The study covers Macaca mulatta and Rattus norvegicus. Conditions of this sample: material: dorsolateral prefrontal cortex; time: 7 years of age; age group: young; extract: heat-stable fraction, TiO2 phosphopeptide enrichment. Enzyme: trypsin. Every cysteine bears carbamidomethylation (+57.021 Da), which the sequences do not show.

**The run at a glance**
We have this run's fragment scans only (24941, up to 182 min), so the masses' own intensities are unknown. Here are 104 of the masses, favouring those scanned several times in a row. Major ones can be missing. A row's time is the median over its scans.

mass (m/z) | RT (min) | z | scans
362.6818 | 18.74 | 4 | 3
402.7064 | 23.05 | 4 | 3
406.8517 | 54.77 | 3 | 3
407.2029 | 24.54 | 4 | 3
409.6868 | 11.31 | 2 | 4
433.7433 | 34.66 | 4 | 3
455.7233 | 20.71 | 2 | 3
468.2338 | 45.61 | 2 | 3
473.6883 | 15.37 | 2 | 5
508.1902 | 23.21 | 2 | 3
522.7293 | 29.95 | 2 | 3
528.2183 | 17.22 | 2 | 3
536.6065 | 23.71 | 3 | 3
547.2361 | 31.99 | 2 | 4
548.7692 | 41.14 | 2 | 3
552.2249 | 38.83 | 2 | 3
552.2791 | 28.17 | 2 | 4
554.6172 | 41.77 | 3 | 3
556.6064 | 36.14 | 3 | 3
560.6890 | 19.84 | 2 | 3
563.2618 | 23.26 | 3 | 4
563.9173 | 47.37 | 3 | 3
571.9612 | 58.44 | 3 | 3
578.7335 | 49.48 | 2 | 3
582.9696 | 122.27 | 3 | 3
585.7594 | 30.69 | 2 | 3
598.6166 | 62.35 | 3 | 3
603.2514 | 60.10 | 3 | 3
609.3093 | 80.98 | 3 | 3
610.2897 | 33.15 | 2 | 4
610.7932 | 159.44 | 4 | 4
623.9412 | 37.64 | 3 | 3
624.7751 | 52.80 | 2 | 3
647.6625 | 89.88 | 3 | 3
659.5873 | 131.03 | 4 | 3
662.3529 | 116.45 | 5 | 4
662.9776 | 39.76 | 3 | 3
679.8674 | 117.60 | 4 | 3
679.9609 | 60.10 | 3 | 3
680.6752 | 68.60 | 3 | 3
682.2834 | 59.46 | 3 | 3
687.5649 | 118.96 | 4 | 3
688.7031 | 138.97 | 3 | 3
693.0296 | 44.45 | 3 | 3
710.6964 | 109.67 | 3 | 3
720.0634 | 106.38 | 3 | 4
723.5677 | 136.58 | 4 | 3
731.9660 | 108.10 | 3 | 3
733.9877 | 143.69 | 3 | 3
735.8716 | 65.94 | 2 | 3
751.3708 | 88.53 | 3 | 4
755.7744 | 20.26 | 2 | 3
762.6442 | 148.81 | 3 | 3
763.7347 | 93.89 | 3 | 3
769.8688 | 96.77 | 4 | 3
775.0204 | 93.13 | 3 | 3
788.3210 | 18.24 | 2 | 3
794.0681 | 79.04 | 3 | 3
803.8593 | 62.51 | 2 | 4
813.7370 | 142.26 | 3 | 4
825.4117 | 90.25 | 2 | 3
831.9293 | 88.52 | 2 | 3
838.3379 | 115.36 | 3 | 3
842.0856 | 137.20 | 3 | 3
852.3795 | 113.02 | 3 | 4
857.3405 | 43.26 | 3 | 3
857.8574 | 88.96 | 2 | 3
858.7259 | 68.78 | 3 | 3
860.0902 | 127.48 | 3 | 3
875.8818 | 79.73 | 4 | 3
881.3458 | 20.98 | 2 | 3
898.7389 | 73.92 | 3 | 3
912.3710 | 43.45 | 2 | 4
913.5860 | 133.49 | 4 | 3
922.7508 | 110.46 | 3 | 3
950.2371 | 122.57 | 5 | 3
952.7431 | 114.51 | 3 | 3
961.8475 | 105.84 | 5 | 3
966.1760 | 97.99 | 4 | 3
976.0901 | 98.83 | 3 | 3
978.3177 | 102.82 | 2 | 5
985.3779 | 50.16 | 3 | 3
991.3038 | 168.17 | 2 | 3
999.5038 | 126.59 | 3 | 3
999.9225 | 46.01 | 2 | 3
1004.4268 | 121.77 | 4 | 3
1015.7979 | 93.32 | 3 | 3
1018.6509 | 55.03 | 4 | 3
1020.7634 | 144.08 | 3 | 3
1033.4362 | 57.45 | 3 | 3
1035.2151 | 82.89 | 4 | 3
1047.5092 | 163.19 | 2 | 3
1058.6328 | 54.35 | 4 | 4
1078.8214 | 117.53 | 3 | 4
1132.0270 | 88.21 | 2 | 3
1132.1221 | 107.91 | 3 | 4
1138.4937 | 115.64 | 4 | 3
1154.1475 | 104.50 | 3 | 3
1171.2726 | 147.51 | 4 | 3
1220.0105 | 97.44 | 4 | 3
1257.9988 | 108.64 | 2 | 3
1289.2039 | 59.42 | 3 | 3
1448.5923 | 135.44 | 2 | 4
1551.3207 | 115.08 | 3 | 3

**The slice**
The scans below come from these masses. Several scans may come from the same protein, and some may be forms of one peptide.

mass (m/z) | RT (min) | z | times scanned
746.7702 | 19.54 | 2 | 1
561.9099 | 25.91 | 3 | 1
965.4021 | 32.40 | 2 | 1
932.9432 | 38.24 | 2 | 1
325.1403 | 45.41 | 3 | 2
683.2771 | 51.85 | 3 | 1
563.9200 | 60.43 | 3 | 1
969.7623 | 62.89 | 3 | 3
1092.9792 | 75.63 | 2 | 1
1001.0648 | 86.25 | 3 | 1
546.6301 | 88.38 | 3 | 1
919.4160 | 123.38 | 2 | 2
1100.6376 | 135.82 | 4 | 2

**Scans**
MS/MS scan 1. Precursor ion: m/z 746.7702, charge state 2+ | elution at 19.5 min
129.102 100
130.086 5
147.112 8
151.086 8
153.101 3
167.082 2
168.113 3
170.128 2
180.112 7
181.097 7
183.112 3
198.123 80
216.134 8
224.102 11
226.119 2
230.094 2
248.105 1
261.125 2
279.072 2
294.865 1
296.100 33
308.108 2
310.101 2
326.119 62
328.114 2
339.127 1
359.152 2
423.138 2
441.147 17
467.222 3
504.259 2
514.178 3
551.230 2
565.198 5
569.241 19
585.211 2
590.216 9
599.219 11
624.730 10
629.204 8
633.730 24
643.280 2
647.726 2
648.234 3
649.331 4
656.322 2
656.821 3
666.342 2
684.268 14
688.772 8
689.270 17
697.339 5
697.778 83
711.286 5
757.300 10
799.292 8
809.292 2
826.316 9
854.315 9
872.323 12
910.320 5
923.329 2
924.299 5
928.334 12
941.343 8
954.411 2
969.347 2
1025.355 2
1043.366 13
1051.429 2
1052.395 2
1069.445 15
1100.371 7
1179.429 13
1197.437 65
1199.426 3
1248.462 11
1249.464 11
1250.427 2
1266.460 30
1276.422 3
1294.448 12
Marked peaks: y_1-H2O at 129.102, prec-H3PO4++ at 697.778, b_2-H3PO4 at 198.123, y_8 at 1197.437, b_2 at 296.100, y_9-H3PO4 at 1266.460, y_9-H3PO4++ at 633.730, y_8-H2O at 1179.429, b_9-H3PO4 isotope at 1249.464, y_8++ at 599.219, b_9-H3PO4 at 1248.462, b_9-H3PO4++ at 624.730, y_8-H2O++ at 590.216, y_1 at 147.112, y_1-NH3 at 130.086, y_7 at 954.411, b_2-NH3 at 279.072
Top candidate: KS[Phospho]Y[Phospho]CEHFSFK
Conf.: 75%
Lower-ranked matches: KSY[Phospho]CEHFS[Phospho]FK - 10%
Too few site-determining ions to place the modification firmly.
Protein: Discs large MAGUK scaffold protein 2 (Dlg2, F1M907, Rattus norvegicus)

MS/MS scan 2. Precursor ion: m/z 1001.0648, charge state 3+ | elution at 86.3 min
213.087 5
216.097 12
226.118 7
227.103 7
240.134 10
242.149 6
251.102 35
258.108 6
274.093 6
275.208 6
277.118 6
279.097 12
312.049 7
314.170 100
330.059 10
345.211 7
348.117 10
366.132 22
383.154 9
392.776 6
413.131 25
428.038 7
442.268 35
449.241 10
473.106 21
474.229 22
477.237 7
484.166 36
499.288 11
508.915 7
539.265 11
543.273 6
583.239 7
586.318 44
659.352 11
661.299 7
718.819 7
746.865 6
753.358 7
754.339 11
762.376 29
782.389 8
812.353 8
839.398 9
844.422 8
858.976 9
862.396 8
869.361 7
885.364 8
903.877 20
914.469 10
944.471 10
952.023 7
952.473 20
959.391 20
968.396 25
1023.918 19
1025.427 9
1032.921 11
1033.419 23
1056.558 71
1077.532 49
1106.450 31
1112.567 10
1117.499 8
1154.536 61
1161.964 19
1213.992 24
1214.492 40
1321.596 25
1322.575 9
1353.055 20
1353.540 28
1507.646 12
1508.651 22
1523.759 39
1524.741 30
Marked peaks: nothing assigned
Top candidate: unassigned

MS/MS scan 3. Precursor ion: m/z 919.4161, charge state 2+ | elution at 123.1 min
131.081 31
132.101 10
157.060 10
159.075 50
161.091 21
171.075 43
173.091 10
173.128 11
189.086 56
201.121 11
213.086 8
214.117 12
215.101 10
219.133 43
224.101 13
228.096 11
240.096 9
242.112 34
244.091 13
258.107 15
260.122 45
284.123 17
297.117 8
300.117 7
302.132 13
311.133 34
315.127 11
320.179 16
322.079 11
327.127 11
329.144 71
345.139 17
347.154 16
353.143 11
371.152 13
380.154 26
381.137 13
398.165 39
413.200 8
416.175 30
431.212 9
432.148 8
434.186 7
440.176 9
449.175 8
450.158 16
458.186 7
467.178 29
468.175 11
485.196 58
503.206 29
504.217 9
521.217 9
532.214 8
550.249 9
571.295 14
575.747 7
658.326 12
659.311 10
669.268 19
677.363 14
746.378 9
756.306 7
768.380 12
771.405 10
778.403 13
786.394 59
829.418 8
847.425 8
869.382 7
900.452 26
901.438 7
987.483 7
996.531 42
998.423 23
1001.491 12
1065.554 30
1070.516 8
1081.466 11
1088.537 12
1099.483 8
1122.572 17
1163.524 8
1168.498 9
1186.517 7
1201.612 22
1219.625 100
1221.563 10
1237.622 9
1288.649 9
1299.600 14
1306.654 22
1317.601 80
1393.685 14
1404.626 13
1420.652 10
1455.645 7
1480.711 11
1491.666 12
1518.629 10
Marked peaks: y_12-H3PO4 at 1219.625, y_12 at 1317.601, b_4-H2O at 329.144, y_7 at 786.394, int. TS at 189.086, b_2 at 159.075, b_3 at 260.122, int. TS-H2O at 171.075, y_2 at 219.133, y_9 at 996.531, b_3-H2O at 242.112, a_2 at 131.081, b_5-H2O at 416.175, y_10-H3PO4 at 1065.554, b_6-H2O at 503.206, y_13-H3PO4 at 1306.654, int. TS-CO at 161.091, int. PGS[Phospho]PIH at 669.268, y_11-H3PO4 at 1122.572, b_4 at 347.154, y_3 at 320.179, y_12-H2O at 1299.600, y_14-H3PO4 at 1393.685, y_13 at 1404.626, y_7-H2O at 768.380, y_14 at 1491.666, y_15-H3PO4 at 1480.711, y_2-H2O at 201.121, int. PGS[Phospho] at 322.079, int. AT at 173.091, b_15-H3PO4 at 1420.652, y_1 at 132.101, y_12++ at 659.311, b_15 at 1518.629, b_6 at 521.217, y_4-H2O at 431.212, y_10 at 1163.524, int. PGS[Phospho]PI at 532.214, b_5 at 434.186
Top candidate: SATSSSPGS[Phospho]PIHSLETSL
Conf.: 70%
Lower-ranked matches: SATSSSPGS[Phospho]PLHSLETSL - 25%
Mass alone cannot separate the I and L versions.
Protein: Plasma membrane calcium-transporting ATPase 2 (Atp2b2, P11506, Rattus norvegicus) (or a close relative)

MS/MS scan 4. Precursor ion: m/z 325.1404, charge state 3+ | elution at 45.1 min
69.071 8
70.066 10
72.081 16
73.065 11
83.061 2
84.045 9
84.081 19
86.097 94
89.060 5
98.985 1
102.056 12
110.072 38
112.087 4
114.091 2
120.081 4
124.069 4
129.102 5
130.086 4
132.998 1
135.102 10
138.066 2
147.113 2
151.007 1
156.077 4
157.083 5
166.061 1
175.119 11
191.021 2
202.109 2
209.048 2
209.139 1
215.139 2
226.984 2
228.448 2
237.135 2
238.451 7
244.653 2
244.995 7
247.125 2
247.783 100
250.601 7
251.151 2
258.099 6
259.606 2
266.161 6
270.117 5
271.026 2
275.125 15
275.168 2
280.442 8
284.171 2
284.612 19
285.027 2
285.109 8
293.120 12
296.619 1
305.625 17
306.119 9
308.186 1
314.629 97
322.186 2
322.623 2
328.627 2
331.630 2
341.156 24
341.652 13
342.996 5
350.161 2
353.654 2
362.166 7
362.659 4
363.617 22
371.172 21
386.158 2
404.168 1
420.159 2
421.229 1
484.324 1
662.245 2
Marked peaks: nothing assigned
Top candidate: none found

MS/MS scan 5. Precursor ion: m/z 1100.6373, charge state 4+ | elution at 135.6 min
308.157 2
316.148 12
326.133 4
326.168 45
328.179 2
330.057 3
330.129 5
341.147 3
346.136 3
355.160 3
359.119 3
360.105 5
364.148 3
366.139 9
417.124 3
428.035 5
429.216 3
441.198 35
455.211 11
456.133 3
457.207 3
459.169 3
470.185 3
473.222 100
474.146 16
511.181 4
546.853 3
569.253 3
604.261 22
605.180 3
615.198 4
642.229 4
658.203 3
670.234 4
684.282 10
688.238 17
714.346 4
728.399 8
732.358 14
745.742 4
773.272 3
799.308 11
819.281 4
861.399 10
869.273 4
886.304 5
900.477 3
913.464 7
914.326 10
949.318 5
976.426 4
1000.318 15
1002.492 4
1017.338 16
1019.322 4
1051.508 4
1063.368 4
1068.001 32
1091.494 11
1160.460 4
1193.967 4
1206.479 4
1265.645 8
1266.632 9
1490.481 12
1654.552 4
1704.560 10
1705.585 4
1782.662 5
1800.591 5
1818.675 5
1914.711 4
Marked peaks: nothing assigned
Top candidate: not identified

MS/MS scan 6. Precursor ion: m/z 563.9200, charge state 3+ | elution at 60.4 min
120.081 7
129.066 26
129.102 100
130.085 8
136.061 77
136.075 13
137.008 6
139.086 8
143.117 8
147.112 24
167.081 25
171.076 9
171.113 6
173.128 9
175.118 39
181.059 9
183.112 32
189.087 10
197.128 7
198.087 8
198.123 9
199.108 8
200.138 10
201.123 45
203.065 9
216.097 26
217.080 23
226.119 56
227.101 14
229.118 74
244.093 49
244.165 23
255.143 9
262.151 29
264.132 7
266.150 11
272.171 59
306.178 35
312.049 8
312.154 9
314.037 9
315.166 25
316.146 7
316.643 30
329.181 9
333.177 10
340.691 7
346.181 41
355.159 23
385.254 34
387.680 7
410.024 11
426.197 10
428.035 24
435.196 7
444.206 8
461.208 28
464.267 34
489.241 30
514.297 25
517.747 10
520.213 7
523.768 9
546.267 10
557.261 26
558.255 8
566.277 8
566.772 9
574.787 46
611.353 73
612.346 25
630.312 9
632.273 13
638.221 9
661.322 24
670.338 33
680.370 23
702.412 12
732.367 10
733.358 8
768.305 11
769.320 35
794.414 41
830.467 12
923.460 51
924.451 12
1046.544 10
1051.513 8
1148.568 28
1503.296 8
Marked peaks: b_2 at 229.118, y_5 at 611.353, y_2 at 272.171, y_8-H3PO4 at 923.460, y_10-H3PO4++ at 574.787, a_2 at 201.123, y_7-H3PO4 at 794.414, y_1 at 175.118, y_5++ at 306.178, y_3 at 385.254, y_10-H3PO4 at 1148.568, y_4 at 514.297, y_6-H3PO4 at 680.370, int. PQE at 355.159, b_4-H2O at 426.197, y_2-NH3 at 255.143, b_4 at 444.206, y_9-H3PO4 at 1051.513, y_6-H3PO4++ at 340.691, b_3 at 316.146
Top candidate: LDSQPQENS[Phospho]PELPR
Conf.: 99%
Protein: TRAF-type zinc finger domain-containing protein 1 (TRAFD1, A0A5F8A302)

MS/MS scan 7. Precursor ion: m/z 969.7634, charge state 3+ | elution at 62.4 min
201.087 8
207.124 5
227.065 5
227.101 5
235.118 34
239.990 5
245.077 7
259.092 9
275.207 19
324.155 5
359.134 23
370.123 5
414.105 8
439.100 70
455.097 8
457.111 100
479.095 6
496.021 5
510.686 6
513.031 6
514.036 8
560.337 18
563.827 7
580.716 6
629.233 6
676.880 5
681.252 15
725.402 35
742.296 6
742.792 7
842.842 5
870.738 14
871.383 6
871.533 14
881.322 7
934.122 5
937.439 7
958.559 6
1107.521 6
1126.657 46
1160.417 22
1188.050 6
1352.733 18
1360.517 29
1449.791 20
Marked peaks: y_11 at 1126.657, y_14++ at 725.402, b_13-H3PO4 at 1360.517, y_14 at 1449.791, y_2 at 275.207, y_13 at 1352.733, y_5 at 560.337, int. PHSEDD at 681.252, y_8 at 871.533, b_2 at 201.087, y_11++ at 563.827, b_8 at 881.322, y_9 at 958.559, y_23-H3PO4++ at 1188.050, int. PPE at 324.155, y_13++ at 676.880
Top candidate: AEPHSEDDSHDAS[Phospho]PPEPASPTIGLDKK
Conf.: 75%
Lower-ranked matches: AEPHSEDDS[Phospho]HDASPPEPASPTIGLDKK - 15%
Too few site-determining ions to place the modification firmly.
Protein: Sterile alpha motif domain containing 14 (SAMD14, F7GTY9)

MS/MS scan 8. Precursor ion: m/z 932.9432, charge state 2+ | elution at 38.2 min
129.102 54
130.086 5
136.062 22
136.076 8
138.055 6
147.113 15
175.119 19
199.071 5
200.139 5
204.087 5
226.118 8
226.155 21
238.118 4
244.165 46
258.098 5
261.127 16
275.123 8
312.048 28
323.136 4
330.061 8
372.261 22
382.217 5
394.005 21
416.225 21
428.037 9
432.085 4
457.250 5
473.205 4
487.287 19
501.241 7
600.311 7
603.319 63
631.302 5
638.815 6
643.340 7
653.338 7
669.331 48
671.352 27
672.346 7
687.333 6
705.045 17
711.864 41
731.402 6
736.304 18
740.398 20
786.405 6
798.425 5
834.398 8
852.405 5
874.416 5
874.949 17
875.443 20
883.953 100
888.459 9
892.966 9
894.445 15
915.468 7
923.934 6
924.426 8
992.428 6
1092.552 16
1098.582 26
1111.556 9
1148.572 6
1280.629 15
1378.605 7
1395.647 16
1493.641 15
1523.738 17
Marked peaks: prec-H3PO4++ at 883.953, y_1-H2O at 129.102, b_7-H3PO4 at 669.331, y_2 at 244.165, y_11 at 1098.582, y_3 at 372.261, y_2-H2O at 226.155, y_15-H3PO4++ at 740.398, y_4 at 487.287, b_16-H3PO4 at 1523.738, b_15-H3PO4 at 1395.647, y_1 at 147.113, b_14-H3PO4 at 1280.629, b_15 at 1493.641, b_10-H3PO4 at 894.445, prec-NH3++ at 924.426, int. PAG at 226.118, b_6 at 600.311, b_5 at 501.241, b_14 at 1378.605, b_10 at 992.428, prec-H2O++ at 923.934, y_7-H2O at 798.425, y_1-NH3 at 130.086
Top candidate: TADGRVS[Phospho]PAGGTLDDKPK
Conf.: 99%
Protein: HMG box transcription factor BBX (BBX, A0A5F7ZXI7)

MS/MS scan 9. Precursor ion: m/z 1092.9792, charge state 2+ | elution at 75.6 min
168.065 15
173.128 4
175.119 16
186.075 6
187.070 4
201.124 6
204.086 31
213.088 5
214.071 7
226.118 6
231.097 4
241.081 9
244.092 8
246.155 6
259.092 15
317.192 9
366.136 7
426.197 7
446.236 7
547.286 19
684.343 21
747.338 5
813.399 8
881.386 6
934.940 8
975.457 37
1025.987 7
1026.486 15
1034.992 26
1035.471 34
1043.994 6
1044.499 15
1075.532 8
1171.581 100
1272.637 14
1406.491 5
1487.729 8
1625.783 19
Marked peaks: y_11 at 1171.581, y_9 at 975.457, y_6 at 684.343, y_5 at 547.286, y_1 at 175.119, y_12 at 1272.637, y_3 at 317.192, y_7-H2O at 813.399, int. GGE at 244.092, y_15 at 1487.729, y_4 at 446.236, b_5-H2O at 426.197, b_2 at 201.124, prec-H3PO4++ at 1043.994, y_2 at 246.155, int. TE-H2O at 213.088, int. GE at 187.070, a_2 at 173.128, int. TE at 231.097
Top candidate: SLGGESS[Phospho]GGTTPVGSFHTEAAR
Conf.: 50%
Lower-ranked matches: SLGGES[Phospho]SGGTTPVGSFHTEAAR - 40%
Too few site-determining ions to place the modification firmly.
Protein: Rho guanine nucleotide exchange factor 11 (ARHGEF11, G7ME17)

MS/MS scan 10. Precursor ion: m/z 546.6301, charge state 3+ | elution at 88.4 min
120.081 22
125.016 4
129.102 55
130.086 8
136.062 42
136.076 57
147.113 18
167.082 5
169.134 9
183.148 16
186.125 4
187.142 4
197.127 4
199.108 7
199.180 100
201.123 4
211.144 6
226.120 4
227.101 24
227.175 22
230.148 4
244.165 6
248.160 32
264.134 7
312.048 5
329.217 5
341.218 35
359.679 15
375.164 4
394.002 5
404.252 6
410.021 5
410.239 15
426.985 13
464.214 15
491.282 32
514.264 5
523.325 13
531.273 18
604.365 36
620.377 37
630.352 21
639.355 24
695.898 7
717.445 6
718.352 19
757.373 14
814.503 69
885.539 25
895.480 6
Marked peaks: nothing assigned
Top candidate: unidentified

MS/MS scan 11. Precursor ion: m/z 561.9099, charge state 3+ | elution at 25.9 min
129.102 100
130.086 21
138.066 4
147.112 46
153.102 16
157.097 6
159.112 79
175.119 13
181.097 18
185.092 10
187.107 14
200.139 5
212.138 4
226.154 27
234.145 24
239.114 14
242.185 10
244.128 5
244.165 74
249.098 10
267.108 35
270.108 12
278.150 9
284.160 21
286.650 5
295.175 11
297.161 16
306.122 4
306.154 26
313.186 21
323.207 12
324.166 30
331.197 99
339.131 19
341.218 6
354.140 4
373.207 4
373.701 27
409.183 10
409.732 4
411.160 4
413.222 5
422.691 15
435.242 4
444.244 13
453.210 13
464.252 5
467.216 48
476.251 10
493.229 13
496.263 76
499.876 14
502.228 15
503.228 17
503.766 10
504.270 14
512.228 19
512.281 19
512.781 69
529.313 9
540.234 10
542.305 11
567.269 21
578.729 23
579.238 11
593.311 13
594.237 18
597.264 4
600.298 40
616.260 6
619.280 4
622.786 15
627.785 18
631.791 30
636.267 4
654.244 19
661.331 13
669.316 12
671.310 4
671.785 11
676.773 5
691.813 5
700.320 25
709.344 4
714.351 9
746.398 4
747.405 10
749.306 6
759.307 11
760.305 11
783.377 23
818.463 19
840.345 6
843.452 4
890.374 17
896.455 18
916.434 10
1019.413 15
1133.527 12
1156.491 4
Marked peaks: y_1-H2O at 129.102, a_2 at 159.112, y_2 at 244.165, y_1 at 147.112, b_3 at 324.166, y_6-H3PO4++ at 373.701, y_2-H2O at 226.154, b_3-H2O at 306.154, y_1-NH3 at 130.086, y_3-H3PO4 at 313.186, b_11-H2O++ at 627.785, y_6++ at 422.691, b_2 at 187.107, b_4 at 453.210, b_13-NH3++ at 760.305, y_11-NH3++ at 671.785, y_6-H3PO4 isotope at 747.405, b_5 at 540.234, y_4-H3PO4 at 476.251, y_3-H3PO4++ at 157.097, y_6-H3PO4 at 746.398, b_6 at 597.264, int. HES at 354.140, b_12-H3PO4++ at 671.310, y_3 at 411.160
Top candidate: SVHESGQNNRYS[Phospho]PK with an M+1 precursor
Conf.: 60%
Lower-ranked matches: SVHESGQN[Deamidated]NRY[Phospho]SPK - 25%
Protein: Neurabin-1 (PPP1R9A, H9FWV4)

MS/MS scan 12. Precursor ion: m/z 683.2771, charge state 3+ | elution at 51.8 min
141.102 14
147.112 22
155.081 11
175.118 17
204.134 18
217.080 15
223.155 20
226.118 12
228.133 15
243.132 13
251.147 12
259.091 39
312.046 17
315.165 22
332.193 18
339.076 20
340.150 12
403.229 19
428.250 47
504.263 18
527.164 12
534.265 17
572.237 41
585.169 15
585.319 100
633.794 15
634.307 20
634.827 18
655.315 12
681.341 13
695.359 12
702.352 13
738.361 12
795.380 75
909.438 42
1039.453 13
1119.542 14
Marked peaks: y_8 at 795.380, b_6-H3PO4 at 572.237, y_3-NH3 at 315.165, y_1 at 147.112, y_4 at 403.229, y_3 at 332.193, y_2 at 204.134, y_5 at 534.265, y_6 at 681.341, y_10 at 1039.453, y_7 at 738.361
Top candidate: DSGRSS[Phospho]PGGQDEGGFMAQGK
Conf.: 70%
Lower-ranked matches: DSGRS[Phospho]SPGGQDEGGFMAQGK - 15%; DS[Phospho]GRSSPGGQDEGGFMAQGK - 10%
Too few site-determining ions to place the modification firmly.
Protein: Paxillin (PXN, A0A1D5RC46)

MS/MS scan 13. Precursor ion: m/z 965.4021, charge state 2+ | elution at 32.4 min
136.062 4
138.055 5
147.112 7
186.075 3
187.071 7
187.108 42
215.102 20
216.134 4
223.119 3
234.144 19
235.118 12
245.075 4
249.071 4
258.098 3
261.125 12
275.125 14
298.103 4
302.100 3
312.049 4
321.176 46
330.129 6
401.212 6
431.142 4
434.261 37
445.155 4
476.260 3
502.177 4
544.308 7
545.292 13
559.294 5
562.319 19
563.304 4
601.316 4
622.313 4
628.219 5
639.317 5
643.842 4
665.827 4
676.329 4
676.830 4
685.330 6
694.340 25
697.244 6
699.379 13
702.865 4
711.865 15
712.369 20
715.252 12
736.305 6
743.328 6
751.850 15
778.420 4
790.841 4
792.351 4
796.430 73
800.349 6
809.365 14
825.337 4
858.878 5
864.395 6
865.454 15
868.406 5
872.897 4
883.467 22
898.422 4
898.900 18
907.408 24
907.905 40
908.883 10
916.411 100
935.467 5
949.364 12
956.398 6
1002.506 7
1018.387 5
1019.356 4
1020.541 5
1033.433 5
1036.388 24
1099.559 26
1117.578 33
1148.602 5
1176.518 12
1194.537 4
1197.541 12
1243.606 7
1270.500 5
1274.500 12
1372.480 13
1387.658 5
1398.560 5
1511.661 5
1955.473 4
Marked peaks: prec-H3PO4++ at 916.411, y_7 at 796.430, y_3 at 321.176, a_2 at 187.108, y_4 at 434.261, y_10 at 1117.578, y_10-H2O at 1099.559, y_14-H3PO4++ at 694.340, b_11-H3PO4 at 1036.388, y_8 at 883.467, b_2 at 215.102, y_2 at 234.144, y_5 at 562.319, y_8-H2O at 865.454, y_15-H3PO4++ at 751.850, y_16-H3PO4++ at 809.365, y_6 at 699.379, y_5-NH3 at 545.292, b_8-H3PO4 at 715.252, int. PH at 235.118, b_10-H3PO4 at 949.364, y_5-H2O at 544.308, y_1 at 147.112, y_12-H3PO4 at 1243.606, y_9-H2O at 1002.506, b_3 at 330.129, y_14++ at 743.328, prec-H2O++ at 956.398, b_7-H2O at 628.219, b_13-H3PO4 at 1270.500, b_15-H3PO4 at 1511.661, y_14-H3PO4 at 1387.658, y_10++ at 559.294, b_14-H3PO4 at 1398.560, y_7-H2O at 778.420, y_13-H3PO4++ at 665.827, b_4 at 445.155, y_12-H3PO4++ at 622.313, b_5 at 502.177, y_2-H2O at 216.134, int. PHQL at 476.260
Top candidate: DVDDGSGS[Phospho]PHSPHQLSSK
Conf.: 95%
Protein: non-specific serine/threonine protein kinase (WNK1, F7A652)

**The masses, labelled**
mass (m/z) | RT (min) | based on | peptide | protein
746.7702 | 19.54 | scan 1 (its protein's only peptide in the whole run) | KS[Phospho]Y[Phospho]CEHFSFK (site uncertain) | Dlg2 (rests on one peptide)
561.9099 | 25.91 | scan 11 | SVHESGQNNRYS[Phospho]PK with an M+1 precursor (modification uncertain) | PPP1R9A
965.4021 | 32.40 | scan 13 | DVDDGSGS[Phospho]PHSPHQLSSK | WNK1
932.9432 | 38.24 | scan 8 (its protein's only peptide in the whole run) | TADGRVS[Phospho]PAGGTLDDKPK | BBX (rests on one peptide)
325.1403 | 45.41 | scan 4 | no label | -
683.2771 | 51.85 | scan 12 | DSGRSS[Phospho]PGGQDEGGFMAQGK (site uncertain) | PXN
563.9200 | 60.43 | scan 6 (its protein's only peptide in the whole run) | LDSQPQENS[Phospho]PELPR | TRAFD1 (rests on one peptide)
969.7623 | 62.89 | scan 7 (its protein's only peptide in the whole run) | AEPHSEDDSHDAS[Phospho]PPEPASPTIGLDKK (site uncertain) | SAMD14 (rests on one peptide)
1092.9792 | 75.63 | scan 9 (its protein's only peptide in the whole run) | SLGGESS[Phospho]GGTTPVGSFHTEAAR (site uncertain) | ARHGEF11 (rests on one peptide)
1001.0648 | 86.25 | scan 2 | no label | -
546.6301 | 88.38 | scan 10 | no label | -
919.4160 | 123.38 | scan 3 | SATSSSPGS[Phospho]PIHSLETSL (I or L uncertain) | Atp2b2 (or a close relative)
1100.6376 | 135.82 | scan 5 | no label | -